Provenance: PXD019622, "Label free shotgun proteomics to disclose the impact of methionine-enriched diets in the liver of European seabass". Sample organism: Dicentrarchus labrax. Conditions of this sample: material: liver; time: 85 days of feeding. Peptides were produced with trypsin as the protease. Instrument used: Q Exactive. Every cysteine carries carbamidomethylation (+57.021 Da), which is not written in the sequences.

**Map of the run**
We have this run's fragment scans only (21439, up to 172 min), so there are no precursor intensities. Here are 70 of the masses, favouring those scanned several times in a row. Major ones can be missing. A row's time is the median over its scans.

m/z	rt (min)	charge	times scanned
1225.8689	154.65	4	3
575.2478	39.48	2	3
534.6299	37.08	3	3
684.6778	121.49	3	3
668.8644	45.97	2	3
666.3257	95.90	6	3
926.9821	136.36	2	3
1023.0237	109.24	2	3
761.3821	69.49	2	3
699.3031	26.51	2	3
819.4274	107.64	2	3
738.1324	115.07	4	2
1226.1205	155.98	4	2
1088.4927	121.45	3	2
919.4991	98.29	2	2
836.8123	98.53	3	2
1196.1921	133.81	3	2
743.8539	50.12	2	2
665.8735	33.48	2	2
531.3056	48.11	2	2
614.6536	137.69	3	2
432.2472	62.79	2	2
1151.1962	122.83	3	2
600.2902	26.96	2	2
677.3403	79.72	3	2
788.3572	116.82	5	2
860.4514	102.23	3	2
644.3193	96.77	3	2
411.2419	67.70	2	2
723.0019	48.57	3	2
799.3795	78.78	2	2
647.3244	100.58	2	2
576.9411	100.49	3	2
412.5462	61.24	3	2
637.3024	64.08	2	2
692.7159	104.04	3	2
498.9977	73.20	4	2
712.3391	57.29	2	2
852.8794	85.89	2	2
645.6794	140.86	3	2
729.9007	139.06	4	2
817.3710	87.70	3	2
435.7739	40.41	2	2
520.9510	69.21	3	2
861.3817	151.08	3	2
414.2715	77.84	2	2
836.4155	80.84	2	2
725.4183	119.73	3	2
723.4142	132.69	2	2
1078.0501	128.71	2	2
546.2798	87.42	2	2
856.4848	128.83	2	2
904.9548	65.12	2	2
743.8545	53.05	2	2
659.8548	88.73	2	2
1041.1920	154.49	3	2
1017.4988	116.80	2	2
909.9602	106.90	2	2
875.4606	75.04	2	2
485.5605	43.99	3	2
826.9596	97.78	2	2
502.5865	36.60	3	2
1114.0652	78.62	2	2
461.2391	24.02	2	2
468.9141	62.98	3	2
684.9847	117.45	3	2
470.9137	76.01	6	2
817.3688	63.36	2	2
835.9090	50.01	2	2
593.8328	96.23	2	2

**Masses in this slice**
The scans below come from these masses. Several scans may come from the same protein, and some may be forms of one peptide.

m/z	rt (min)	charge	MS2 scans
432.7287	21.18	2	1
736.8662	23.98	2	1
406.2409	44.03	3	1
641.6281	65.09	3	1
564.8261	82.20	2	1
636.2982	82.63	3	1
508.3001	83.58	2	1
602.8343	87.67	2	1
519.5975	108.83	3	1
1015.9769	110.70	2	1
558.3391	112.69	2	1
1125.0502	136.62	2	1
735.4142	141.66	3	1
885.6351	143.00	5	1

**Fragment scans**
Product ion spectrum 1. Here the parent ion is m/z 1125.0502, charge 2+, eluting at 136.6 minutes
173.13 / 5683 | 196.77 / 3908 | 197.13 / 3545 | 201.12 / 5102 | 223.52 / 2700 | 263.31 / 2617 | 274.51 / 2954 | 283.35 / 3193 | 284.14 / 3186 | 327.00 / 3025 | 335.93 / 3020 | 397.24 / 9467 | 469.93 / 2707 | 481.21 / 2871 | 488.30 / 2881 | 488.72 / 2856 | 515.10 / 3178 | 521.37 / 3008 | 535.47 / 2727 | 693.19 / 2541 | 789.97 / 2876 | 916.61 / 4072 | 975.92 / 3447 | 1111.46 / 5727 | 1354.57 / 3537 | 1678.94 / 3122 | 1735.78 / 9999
Fragment assignments: 173.13 = a2, 201.12 = b2, 397.24 = b4-H2O, 481.21 = y4, 1111.46 = y10, 1735.78 = y15
Best match: SILTVPWVELGGECNISCSK
Estimated probability: 0.60
Protein: Oxysterol-binding protein (osbpl9, A0A8C4IVV2), if the peptide is right

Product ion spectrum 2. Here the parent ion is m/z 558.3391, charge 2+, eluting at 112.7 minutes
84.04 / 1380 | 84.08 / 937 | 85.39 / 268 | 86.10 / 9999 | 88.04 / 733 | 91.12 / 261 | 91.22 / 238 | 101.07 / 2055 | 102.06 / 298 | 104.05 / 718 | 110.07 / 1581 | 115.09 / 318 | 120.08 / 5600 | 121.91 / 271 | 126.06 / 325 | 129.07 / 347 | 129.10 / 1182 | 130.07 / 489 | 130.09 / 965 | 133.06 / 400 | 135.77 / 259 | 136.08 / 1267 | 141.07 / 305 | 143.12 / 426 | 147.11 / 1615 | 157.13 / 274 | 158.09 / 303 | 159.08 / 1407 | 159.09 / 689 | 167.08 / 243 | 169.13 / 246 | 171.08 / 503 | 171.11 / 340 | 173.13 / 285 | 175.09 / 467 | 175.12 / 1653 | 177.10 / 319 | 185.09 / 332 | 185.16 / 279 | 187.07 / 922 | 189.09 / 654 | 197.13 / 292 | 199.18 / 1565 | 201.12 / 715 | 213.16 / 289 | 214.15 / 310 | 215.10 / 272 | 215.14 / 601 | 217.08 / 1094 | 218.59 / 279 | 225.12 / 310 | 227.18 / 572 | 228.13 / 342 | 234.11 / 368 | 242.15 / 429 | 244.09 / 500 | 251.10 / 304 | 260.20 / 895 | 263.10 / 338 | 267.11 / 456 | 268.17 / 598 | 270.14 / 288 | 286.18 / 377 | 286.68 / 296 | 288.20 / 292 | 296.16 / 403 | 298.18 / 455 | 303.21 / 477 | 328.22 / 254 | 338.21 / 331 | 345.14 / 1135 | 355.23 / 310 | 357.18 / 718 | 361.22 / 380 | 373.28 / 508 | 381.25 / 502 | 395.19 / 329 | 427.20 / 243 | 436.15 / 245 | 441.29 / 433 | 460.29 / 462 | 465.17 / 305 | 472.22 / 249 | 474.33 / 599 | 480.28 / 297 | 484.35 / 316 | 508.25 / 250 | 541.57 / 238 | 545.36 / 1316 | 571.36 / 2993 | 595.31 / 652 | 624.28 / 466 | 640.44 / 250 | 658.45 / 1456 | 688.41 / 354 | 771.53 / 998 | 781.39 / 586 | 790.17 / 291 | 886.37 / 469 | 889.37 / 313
Fragment assignments: 84.04 = imm Q-NH3, 84.08 = imm K-NH3, 86.10 = imm L/I, 88.04 = imm D, 101.07 = imm Q, 129.10 = y1-H2O, 130.09 = y1-NH3, 147.11 = y1, 189.09 = a2, 217.08 = b2, 260.20 = y2, 268.17 = internal LAT-H2O, 286.18 = internal LAT, 328.22 = internal TLL, 345.14 = b3, 355.23 = internal QLL, 357.18 = internal DQL, 373.28 = y3, 441.29 = y8-H2O^2, 474.33 = y4, 545.36 = y5, 640.44 = y6-H2O, 658.45 = y6, 771.53 = y7
Best match: TDQLLATLLK
Estimated probability: 0.99
Protein: Dynactin subunit 1 (LOC127379281, A0A8C4EDC8)

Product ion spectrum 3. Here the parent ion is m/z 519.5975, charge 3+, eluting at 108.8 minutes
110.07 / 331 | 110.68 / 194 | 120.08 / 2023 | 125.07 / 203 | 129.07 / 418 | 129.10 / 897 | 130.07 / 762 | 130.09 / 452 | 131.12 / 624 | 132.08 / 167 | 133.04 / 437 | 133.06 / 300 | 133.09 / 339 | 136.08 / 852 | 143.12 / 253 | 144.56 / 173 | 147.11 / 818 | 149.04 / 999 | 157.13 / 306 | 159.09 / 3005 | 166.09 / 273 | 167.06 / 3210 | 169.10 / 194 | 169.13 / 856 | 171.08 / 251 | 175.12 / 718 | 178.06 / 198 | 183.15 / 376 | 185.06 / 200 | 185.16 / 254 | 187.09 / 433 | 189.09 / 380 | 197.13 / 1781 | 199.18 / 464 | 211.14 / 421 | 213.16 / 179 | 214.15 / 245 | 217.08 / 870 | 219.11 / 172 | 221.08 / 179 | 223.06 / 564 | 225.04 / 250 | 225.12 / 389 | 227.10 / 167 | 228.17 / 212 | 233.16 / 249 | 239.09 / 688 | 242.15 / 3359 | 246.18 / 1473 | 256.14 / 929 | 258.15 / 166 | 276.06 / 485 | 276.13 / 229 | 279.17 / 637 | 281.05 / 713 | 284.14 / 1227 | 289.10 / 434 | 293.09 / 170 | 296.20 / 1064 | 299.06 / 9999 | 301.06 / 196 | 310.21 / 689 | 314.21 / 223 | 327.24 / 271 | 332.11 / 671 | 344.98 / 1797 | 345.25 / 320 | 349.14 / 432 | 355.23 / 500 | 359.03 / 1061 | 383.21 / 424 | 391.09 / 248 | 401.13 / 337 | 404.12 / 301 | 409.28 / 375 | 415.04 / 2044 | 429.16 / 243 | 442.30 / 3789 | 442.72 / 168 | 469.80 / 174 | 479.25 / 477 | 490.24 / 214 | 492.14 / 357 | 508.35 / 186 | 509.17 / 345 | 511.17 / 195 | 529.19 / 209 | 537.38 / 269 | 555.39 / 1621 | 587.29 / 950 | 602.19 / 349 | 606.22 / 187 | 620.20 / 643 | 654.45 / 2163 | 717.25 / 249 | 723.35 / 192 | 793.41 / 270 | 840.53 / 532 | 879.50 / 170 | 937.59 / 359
Fragment assignments: 129.10 = y1-H2O, 130.09 = y1-NH3, 133.04 = imm C(cam), 147.11 = y1, 159.09 = imm W, 189.09 = a2, 217.08 = b2, 228.17 = y2-H2O, 246.18 = y2, 296.20 = internal PVV, 310.21 = internal VLP, 327.24 = y3-H2O, 332.11 = b3, 345.25 = y3, 383.21 = internal PWV, 391.09 = internal DDC, 404.12 = internal DCQ, 409.28 = internal VLPV, 442.30 = y4, 492.14 = b4, 555.39 = y5, 602.19 = b5-H2O, 620.20 = b5, 654.45 = y6, 717.25 = b6, 840.53 = y7, 937.59 = y8
Best match: TDDCQPWVLPVVK
Estimated probability: 0.99
Protein: Aspartate aminotransferase (A0A8C4DXH3)

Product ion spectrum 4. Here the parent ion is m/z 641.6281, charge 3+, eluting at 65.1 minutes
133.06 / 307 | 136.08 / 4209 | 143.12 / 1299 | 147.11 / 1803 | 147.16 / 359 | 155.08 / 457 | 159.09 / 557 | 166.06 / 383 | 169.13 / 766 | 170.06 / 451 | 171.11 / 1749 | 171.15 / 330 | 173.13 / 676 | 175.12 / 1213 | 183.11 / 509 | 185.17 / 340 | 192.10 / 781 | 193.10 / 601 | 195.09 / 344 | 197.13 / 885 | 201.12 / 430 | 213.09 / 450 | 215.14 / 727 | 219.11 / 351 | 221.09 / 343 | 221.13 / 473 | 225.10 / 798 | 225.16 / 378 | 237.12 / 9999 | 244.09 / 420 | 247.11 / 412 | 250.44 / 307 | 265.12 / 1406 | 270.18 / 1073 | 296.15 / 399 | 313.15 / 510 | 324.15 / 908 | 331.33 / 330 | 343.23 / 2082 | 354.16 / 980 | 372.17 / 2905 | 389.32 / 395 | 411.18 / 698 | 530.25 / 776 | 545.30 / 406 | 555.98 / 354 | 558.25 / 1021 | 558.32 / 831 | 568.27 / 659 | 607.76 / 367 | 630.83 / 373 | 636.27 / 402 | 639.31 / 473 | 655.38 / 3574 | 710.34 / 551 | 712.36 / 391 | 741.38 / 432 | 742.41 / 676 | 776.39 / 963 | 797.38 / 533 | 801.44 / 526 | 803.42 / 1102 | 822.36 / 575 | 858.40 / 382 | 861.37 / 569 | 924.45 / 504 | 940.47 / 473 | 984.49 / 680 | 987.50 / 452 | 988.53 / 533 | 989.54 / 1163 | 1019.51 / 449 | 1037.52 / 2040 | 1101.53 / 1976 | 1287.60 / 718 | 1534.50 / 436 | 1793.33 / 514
Fragment assignments: 136.08 = imm Y, 147.11 = y1, 155.08 = internal PG, 159.09 = imm W, 169.13 = internal PV-CO, 197.13 = internal PV, 213.09 = internal PD, 225.10 = internal SH, 237.12 = a2, 247.11 = b2-H2O, 265.12 = b2, 296.15 = internal HW-CO, 313.15 = internal PGSA, 324.15 = internal HW, 343.23 = y3, 354.16 = internal FSH-H2O, 372.17 = internal FSH, 411.18 = internal SHW, 558.25 = internal FSHW, 558.32 = y6, 636.27 = b5, 655.38 = y7, 742.41 = y8, 822.36 = b6, 940.47 = y10-CH4SO, 1037.52 = y11-CH4SO, 1101.53 = y11, 1287.60 = y12
Best match: TYFSHWPDM(ox)SPGSAPVK
Estimated probability: 0.99
Protein: LA-Hbalpha1 (A0A1L6UZZ9)

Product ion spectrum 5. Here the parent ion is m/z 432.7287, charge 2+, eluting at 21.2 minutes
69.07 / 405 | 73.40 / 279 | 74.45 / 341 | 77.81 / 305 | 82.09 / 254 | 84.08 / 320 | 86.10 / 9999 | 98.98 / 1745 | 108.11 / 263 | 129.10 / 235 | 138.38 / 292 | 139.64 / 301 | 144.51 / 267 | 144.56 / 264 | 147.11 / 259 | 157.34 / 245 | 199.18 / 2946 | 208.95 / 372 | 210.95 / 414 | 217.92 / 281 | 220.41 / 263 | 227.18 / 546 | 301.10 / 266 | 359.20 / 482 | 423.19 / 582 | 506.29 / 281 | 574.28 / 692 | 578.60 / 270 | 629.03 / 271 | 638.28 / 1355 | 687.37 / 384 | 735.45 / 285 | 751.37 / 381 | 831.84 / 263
Fragment assignments: 84.08 = imm K-NH3, 86.10 = imm L/I, 129.10 = y1-H2O, 147.11 = y1, 199.18 = a2, 227.18 = b2, 359.20 = y3-CH4SO, 423.19 = y3, 574.28 = y5-CH4SO, 638.28 = y5, 687.37 = y6-CH4SO, 751.37 = y6
Best match: ILSQM(ox)EK
Estimated probability: 0.95
Protein: Aspartate aminotransferase (A0A8C4DXH3)

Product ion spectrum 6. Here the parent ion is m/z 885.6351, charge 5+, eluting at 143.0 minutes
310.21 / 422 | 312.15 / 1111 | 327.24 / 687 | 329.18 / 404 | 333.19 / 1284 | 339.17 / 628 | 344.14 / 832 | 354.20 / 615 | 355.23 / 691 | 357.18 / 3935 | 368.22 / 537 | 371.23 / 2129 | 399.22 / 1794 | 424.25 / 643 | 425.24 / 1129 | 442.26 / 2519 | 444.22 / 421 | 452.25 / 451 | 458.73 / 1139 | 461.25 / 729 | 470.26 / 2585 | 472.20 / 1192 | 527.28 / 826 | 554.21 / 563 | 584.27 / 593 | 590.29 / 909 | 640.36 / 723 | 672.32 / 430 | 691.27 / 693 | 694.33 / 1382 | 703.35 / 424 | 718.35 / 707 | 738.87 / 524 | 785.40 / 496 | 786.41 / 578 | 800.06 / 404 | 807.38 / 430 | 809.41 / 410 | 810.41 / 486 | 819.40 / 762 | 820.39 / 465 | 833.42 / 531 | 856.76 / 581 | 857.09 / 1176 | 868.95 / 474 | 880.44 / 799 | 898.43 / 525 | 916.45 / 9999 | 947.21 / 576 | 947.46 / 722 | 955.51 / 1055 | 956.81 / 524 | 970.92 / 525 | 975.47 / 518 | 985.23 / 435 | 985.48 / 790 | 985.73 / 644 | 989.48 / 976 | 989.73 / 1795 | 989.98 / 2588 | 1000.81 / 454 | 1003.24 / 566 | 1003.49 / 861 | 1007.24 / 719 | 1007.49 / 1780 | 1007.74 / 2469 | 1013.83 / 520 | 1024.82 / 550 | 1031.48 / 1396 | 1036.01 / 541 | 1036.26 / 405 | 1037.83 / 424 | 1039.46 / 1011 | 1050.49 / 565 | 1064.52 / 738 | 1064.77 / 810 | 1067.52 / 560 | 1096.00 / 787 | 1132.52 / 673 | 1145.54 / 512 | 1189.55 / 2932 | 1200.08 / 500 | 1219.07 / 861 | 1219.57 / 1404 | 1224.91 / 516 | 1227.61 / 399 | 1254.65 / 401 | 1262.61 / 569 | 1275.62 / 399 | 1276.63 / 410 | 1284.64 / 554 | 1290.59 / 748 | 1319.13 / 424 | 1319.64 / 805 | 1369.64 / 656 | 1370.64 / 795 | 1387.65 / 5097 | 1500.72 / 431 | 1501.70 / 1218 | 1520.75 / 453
Fragment assignments: 329.18 = internal EKA, 333.19 = y2, 344.14 = internal LDD, 355.23 = internal LAGL, 357.18 = internal DLAG, 371.23 = a4, 399.22 = b4, 442.26 = a5, 444.22 = y3-NH3, 452.25 = b5-H2O, 458.73 = y7^2, 461.25 = y3, 470.26 = b5, 472.20 = internal PTGTD, 527.28 = b6, 584.27 = internal PTQEQ, 590.29 = y4, 640.36 = b7, 694.33 = y12^2, 718.35 = y5, 819.40 = y6, 898.43 = y7-H2O, 916.45 = y7, 970.92 = y17^2, 1000.81 = y26^3, 1031.48 = y8, 1039.46 = y18^2, 1096.00 = y19^2, 1132.52 = y9, 1145.54 = y20^2, 1189.55 = y10, 1219.07 = y21^2, 1219.57 = y21^2 iso1, 1275.62 = y22^2, 1290.59 = y11, 1319.13 = y23^2, 1319.64 = y23^2 iso1, 1369.64 = y12-H2O, 1370.64 = y12-H2O iso1, 1387.65 = y12, 1500.72 = y26^2, 1501.70 = y13
Best match: GLDLAGLLDDLEKAPEHSIFVLHACAHNPTGTDPTQEQWK
Estimated probability: 0.99
Protein: Aspartate aminotransferase (A0A8C4DXH3)

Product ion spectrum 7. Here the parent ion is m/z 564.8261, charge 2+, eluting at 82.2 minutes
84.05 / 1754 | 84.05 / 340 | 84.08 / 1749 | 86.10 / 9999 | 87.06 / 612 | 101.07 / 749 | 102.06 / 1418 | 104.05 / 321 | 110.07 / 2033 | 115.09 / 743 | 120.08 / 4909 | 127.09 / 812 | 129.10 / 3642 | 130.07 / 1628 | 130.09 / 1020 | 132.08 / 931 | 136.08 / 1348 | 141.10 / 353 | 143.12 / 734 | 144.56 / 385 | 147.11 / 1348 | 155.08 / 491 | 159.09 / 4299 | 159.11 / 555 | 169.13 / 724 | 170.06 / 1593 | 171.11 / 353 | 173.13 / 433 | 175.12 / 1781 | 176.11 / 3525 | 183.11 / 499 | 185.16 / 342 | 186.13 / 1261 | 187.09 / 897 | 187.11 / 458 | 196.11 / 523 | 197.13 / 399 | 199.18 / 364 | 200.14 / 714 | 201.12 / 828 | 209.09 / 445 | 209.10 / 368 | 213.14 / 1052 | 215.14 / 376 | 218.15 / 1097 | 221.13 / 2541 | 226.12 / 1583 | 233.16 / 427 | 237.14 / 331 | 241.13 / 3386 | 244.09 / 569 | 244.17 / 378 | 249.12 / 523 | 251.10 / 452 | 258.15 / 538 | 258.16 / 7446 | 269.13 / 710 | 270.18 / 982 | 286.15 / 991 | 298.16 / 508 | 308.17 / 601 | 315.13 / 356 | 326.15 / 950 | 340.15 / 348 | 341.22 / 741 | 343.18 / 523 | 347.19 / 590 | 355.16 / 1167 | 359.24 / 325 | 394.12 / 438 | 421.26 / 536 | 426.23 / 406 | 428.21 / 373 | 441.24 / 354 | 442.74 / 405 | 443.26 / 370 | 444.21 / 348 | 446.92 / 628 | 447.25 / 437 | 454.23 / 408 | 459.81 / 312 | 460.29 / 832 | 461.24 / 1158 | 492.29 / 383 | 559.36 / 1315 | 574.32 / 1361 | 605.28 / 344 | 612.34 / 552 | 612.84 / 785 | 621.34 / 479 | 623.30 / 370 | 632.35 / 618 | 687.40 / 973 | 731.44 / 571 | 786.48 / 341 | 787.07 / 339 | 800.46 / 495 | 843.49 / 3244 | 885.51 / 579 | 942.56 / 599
Fragment assignments: 84.05 = imm E-H2O, 84.08 = imm K-NH3, 86.10 = imm L/I, 87.06 = imm N, 102.06 = imm E, 129.10 = y1-H2O, 130.09 = y1-NH3, 147.11 = y1, 159.09 = imm W, 200.14 = y2-H2O, 201.12 = y2-NH3, 218.15 = y2, 258.16 = a2, 270.18 = internal GVI, 286.15 = b2, 315.13 = internal NEA, 341.22 = internal ILN, 343.18 = b3, 347.19 = y3, 428.21 = internal LNEA, 444.21 = y4-NH3, 461.24 = y4, 574.32 = y5, 687.40 = y6, 786.48 = y7, 843.49 = y8, 942.56 = y9
Best match: WVGVILNEAK
Estimated probability: 0.99
Protein: Dynactin subunit 1 (LOC127379281, A0A8C4EDC8)

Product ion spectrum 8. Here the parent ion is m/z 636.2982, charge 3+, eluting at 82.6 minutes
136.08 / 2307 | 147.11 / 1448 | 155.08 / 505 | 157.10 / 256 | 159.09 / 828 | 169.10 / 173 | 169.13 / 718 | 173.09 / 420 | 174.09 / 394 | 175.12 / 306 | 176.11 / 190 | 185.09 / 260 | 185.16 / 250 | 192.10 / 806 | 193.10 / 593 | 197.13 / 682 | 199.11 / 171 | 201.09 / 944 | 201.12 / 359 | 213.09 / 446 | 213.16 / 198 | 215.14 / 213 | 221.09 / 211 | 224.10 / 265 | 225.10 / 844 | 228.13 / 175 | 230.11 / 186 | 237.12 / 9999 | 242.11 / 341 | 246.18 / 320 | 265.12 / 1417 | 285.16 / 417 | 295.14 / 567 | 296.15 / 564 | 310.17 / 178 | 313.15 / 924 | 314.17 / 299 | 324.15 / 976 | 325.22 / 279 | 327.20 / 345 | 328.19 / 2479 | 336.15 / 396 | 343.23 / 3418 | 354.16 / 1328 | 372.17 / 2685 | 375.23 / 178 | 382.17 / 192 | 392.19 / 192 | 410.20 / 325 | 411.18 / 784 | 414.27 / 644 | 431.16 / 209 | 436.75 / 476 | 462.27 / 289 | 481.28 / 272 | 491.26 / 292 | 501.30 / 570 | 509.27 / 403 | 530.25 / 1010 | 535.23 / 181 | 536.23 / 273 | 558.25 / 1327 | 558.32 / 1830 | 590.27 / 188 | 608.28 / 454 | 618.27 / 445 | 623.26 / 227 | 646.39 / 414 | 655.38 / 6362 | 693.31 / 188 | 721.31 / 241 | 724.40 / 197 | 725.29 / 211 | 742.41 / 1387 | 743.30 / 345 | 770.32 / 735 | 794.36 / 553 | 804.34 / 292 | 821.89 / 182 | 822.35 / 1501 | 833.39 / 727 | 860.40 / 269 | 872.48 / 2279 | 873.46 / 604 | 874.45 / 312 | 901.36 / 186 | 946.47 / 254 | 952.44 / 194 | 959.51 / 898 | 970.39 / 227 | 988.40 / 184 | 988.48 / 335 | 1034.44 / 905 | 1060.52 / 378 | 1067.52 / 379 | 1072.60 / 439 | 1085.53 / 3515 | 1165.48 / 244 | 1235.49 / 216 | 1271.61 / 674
Against scan 4, the neutral mass is about 15.99 Da lighter. Shared peaks include scan 4's b2, b6, y1, y3, y6, y7 and y8. Moved by the same mass: scan 4's y11 to 1085.53, y12 to 1271.61.
Fragment assignments: 136.08 = imm Y, 147.11 = y1, 155.08 = internal PG, 157.10 = internal SP-CO, 159.09 = imm W, 169.10 = internal AP, 169.13 = internal PV-CO, 185.09 = internal SP, 197.13 = internal PV, 213.09 = internal PD, 224.10 = internal SPG-H2O, 225.10 = internal SH, 237.12 = a2, 242.11 = internal SPG, 246.18 = y2, 265.12 = b2, 296.15 = internal HW-CO, 313.15 = internal PGSA, 324.15 = internal HW, 325.22 = y3-H2O, 328.19 = y7^2, 343.23 = y3, 354.16 = internal FSH-H2O, 372.17 = internal FSH, 410.20 = internal PGSAP, 411.18 = internal SHW, 414.27 = y4, 431.16 = internal PDMS, 501.30 = y5, 509.27 = internal PGSAPV, 535.23 = internal YFSH, 536.23 = internal HWPD, 558.25 = internal FSHW, 558.32 = y6, 618.27 = b5-H2O, 655.38 = y7, 724.40 = y8-H2O, 742.41 = y8, 794.36 = a6, 804.34 = b6-H2O, 821.89 = y15^2, 822.35 = b6, 988.48 = y10, 1034.44 = b8, 1067.52 = y11-H2O, 1085.53 = y11, 1165.48 = b9, 1271.61 = y12
Best match: TYFSHWPDMSPGSAPVK
Estimated probability: 0.99
Protein: LA-Hbalpha1 (A0A1L6UZZ9)

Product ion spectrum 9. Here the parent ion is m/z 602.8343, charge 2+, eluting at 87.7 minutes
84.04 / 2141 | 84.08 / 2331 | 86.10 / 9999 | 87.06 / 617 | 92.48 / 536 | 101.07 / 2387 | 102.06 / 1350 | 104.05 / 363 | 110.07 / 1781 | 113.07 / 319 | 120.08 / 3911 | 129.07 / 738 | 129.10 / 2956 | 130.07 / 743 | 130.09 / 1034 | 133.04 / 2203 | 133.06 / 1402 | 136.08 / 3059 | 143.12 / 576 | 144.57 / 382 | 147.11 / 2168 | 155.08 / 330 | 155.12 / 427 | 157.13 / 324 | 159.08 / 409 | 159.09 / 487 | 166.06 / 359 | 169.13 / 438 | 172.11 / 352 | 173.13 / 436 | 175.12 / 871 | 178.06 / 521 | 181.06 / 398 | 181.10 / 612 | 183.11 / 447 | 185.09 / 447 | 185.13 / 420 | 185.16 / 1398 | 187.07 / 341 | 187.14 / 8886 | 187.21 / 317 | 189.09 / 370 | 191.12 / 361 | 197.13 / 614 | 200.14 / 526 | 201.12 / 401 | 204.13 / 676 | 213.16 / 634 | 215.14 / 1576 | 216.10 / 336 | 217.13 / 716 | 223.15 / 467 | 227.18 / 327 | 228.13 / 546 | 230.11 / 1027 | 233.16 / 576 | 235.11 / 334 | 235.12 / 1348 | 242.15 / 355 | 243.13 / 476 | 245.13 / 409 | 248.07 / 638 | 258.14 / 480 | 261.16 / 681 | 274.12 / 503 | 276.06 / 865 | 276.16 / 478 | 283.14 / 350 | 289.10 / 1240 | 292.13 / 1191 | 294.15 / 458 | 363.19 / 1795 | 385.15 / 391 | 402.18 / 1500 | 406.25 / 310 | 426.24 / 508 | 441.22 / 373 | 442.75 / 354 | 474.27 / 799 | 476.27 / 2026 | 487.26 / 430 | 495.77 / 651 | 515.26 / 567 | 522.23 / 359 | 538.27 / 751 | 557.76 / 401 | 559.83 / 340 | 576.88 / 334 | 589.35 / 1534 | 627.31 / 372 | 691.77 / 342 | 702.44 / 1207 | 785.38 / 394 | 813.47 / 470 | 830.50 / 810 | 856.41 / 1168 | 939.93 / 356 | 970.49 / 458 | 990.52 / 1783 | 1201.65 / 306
Fragment assignments: 84.04 = imm E-H2O, 84.08 = imm K-NH3, 86.10 = imm L/I, 101.07 = imm Q, 102.06 = imm E, 129.10 = y1-H2O, 130.09 = y1-NH3, 133.04 = imm C(cam), 147.11 = y1, 187.14 = a2, 197.13 = b2-H2O, 215.14 = b2, 258.14 = y2-H2O, 276.16 = y2, 363.19 = y3, 402.18 = internal LCQ, 476.27 = y4, 495.77 = y8^2, 515.26 = internal LCQL, 589.35 = y5, 702.44 = y6, 813.47 = y7-NH3, 830.50 = y7, 990.52 = y8
Best match: TLCQLILSEK
Estimated probability: 0.99
Protein: Transmembrane 9 superfamily member (tm9sf1, A0A8C4DXB7)

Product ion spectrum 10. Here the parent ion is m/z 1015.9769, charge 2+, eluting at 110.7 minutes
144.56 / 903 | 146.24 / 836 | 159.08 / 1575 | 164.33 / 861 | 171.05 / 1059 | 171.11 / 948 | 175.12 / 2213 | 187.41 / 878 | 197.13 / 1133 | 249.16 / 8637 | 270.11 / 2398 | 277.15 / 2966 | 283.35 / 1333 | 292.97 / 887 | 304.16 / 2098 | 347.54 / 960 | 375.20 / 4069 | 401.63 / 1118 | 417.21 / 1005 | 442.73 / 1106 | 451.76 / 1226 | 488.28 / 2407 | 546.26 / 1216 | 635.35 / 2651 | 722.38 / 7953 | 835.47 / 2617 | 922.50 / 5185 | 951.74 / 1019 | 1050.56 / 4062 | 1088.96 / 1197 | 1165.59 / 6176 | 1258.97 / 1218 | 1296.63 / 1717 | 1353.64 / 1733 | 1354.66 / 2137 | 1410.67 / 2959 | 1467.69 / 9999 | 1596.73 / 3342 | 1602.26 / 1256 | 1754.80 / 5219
Fragment assignments: 159.08 = internal GT, 171.11 = internal IG, 175.12 = y1, 249.16 = a2, 277.15 = b2, 304.16 = y2, 375.20 = y3, 417.21 = b4-H2O, 488.28 = y4, 546.26 = b5-H2O, 635.35 = y5, 722.38 = y6, 835.47 = y7, 922.50 = y8, 1050.56 = y9, 1165.59 = y10, 1296.63 = y11, 1353.64 = y12, 1410.67 = y13, 1467.69 = y14, 1596.73 = y15, 1754.80 = y17
Best match: YIGTEGGGMDQSISFLAER
Estimated probability: 0.99
Protein: N-acetylgalactosamine kinase (galk2, A0A8C4EIR2)

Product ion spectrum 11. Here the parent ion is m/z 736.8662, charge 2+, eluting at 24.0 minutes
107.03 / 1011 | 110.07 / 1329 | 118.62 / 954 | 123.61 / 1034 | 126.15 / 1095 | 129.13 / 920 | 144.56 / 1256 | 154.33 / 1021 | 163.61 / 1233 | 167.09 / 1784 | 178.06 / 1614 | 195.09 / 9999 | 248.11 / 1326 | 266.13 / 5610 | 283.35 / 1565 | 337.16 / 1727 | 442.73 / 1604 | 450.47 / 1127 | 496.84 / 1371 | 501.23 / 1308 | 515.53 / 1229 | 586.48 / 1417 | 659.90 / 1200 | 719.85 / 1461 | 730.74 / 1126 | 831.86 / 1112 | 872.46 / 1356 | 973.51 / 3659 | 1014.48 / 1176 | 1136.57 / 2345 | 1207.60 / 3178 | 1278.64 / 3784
Fragment assignments: 110.07 = imm H, 167.09 = a2, 195.09 = b2, 248.11 = b3-H2O, 266.13 = b3, 337.16 = b4, 872.46 = y7, 973.51 = y8, 1136.57 = y9, 1207.60 = y10, 1278.64 = y11
Best match: GHAAYTQLQEQAR
Estimated probability: 0.90
Protein: FGGY carbohydrate kinase domain-containing protein (fggy, A0A8C4FB93)

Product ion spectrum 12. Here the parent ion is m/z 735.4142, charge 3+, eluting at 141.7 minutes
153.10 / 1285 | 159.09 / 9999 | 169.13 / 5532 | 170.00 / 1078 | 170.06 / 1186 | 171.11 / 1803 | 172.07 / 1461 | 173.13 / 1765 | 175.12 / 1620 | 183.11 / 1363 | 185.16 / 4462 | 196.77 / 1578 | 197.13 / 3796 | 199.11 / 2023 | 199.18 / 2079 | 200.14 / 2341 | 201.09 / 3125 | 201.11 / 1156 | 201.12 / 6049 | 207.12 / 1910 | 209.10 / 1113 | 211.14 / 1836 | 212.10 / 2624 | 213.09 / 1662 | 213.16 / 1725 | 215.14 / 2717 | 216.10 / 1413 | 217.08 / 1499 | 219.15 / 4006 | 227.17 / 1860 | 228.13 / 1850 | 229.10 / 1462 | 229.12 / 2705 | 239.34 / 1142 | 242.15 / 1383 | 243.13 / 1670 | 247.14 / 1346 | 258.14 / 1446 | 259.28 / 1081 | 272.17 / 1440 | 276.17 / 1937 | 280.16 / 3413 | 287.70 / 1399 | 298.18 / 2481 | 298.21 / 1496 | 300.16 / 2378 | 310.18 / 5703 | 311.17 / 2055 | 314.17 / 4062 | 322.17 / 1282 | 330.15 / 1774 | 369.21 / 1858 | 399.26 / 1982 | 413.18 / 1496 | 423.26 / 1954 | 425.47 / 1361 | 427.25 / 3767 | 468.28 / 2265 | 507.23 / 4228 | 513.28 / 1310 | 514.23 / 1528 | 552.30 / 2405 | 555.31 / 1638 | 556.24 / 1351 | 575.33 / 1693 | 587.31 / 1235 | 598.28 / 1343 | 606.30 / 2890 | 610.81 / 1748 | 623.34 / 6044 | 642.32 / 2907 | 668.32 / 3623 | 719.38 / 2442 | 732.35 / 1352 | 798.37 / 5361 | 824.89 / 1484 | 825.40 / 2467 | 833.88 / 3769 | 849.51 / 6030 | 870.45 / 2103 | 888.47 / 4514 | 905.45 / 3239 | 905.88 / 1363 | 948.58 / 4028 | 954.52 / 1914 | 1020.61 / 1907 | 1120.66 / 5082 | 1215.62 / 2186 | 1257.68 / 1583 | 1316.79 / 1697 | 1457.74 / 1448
Fragment assignments: none made
Best match: no reliable match

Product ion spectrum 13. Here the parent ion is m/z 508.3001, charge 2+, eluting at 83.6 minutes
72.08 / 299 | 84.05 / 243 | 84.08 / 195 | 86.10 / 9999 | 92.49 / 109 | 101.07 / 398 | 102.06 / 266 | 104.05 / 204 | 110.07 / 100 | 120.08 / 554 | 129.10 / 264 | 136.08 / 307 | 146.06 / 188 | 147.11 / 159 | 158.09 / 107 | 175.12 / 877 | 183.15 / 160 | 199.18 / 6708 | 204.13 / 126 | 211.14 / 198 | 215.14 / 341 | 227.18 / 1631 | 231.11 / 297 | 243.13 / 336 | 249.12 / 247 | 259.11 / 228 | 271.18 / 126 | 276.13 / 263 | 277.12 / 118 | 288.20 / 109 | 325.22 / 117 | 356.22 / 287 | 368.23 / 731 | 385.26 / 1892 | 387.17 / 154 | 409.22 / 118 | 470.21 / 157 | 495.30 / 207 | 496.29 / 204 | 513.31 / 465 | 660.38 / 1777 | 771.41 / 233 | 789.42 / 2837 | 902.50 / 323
Fragment assignments: 84.05 = imm E-H2O, 86.10 = imm L/I, 101.07 = imm Q, 102.06 = imm E, 120.08 = imm F, 158.09 = y1-NH3, 175.12 = y1, 183.15 = internal PL-CO, 199.18 = a2, 211.14 = internal PL, 215.14 = internal IE-CO, 227.18 = b2, 243.13 = internal IE, 249.12 = internal EF-CO, 259.11 = internal EF-H2O, 271.18 = y2-NH3, 276.13 = internal FQ, 277.12 = internal EF, 288.20 = y2, 356.22 = b3, 368.23 = y3-NH3, 385.26 = y3, 495.30 = y4-H2O, 496.29 = y4-NH3, 513.31 = y4, 660.38 = y5, 771.41 = y6-H2O, 789.42 = y6, 902.50 = y7
Best match: LIEFQPLR
Estimated probability: 0.99
Protein: N-acetylgalactosamine kinase (galk2, A0A8C4EIR2)

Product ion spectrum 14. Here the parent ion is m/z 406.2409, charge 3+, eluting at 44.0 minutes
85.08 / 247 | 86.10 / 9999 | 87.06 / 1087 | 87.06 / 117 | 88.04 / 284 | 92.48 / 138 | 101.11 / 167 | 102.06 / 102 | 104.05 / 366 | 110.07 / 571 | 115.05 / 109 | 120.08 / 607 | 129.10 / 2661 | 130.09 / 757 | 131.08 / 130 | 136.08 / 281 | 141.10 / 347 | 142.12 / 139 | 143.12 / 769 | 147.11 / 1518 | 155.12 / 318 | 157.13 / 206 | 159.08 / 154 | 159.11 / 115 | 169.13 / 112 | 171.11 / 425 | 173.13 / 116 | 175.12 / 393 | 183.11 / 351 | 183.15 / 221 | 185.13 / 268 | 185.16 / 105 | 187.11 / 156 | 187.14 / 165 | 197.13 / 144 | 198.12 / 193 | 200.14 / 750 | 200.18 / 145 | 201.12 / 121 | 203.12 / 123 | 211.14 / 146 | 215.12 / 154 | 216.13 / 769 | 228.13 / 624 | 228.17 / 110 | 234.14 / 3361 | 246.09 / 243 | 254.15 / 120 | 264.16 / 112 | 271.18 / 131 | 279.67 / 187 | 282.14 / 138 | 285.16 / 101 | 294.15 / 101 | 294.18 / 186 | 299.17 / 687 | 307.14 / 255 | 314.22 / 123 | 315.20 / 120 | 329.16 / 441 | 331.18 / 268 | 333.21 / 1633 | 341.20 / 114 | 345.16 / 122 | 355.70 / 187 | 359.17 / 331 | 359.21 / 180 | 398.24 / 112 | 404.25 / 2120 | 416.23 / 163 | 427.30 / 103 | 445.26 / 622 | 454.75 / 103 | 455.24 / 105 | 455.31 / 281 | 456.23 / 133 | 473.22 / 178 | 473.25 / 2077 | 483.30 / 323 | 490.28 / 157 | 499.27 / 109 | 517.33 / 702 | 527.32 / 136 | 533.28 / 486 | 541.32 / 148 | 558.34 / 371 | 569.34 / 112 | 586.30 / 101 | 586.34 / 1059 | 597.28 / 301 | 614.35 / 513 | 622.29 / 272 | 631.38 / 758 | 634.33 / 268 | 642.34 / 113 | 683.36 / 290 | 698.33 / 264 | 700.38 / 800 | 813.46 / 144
Fragment assignments: 86.10 = imm L/I, 87.06 = imm N, 101.11 = a1, 104.05 = imm M, 115.05 = internal GG, 129.10 = y1-H2O, 130.09 = y1-NH3, 143.12 = internal GI-CO, 147.11 = y1, 157.13 = internal LA-CO, 159.11 = internal VS-CO, 171.11 = internal GI, 185.13 = internal LA, 187.11 = internal VS, 200.14 = internal IN-CO, 200.18 = a2, 211.14 = b2-NH3, 216.13 = y2-H2O, 228.13 = internal IN, 228.17 = b2, 234.14 = y2, 246.09 = internal MGG, 285.16 = b6-NH3^2, 299.17 = internal NLA, 315.20 = y3-H2O, 333.21 = y3, 341.20 = b3-H2O, 345.16 = internal VMGG, 359.17 = internal MGGI, 359.21 = b3, 398.24 = internal GINL, 404.25 = y4, 416.23 = b4, 445.26 = a5, 455.24 = b5-H2O, 456.23 = b5-NH3, 473.25 = b5, 517.33 = y5, 558.34 = a6, 586.34 = b6, 614.35 = y6-NH3, 631.38 = y6, 683.36 = b7-NH3, 700.38 = b7, 813.46 = b8
Best match: KVMGGINLAVSK
Estimated probability: 0.99
Protein: LA-Hbalpha1 (A0A1L6UZZ9)

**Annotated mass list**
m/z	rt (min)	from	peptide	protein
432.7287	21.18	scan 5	ILSQM(ox)EK	Aspartate aminotransferase (A0A8C4DXH3)
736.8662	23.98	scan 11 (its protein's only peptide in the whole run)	GHAAYTQLQEQAR	fggy (rests on one peptide)
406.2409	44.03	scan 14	KVMGGINLAVSK	LA-Hbalpha1 (A0A1L6UZZ9)
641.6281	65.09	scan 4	TYFSHWPDM(ox)SPGSAPVK	LA-Hbalpha1 (A0A1L6UZZ9)
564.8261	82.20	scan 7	WVGVILNEAK	Dynactin subunit 1 (A0A8C4EDC8)
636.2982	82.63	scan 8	TYFSHWPDMSPGSAPVK	LA-Hbalpha1 (A0A1L6UZZ9)
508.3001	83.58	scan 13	LIEFQPLR	galk2
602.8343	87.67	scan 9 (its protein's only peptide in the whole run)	TLCQLILSEK	tm9sf1 (rests on one peptide)
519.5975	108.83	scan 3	TDDCQPWVLPVVK	Aspartate aminotransferase (A0A8C4DXH3)
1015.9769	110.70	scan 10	YIGTEGGGMDQSISFLAER	galk2
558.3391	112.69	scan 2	TDQLLATLLK	Dynactin subunit 1 (A0A8C4EDC8)
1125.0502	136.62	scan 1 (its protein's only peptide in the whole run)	SILTVPWVELGGECNISCSK (uncertain)	osbpl9, if the peptide is right (rests on one peptide)
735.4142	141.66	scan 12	no label	-
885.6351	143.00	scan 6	GLDLAGLLDDLEKAPEHSIFVLHACAHNPTGTDPTQEQWK	Aspartate aminotransferase (A0A8C4DXH3)

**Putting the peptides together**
- Scans 2 and 7: 2 peptides of Dynactin subunit 1 (LOC127379281, A0A8C4EDC8). These scans cover residues 43-52 and 1122-1131 of its 1246 residues.
- Scans 3, 5 and 6: 3 peptides of Aspartate aminotransferase (A0A8C4DXH3). These scans cover residues 46-58, 171-210 and 269-275 of its 398 residues.
- Scans 4, 8 and 14: 2 peptides of LA-Hbalpha1 (A0A1L6UZZ9). These scans cover residues 42-58 and 63-74 of its 143 residues.
- Scans 10 and 13: 2 peptides of N-acetylgalactosamine kinase (galk2, A0A8C4EIR2). These scans cover residues 181-199 and 204-211 of its 458 residues.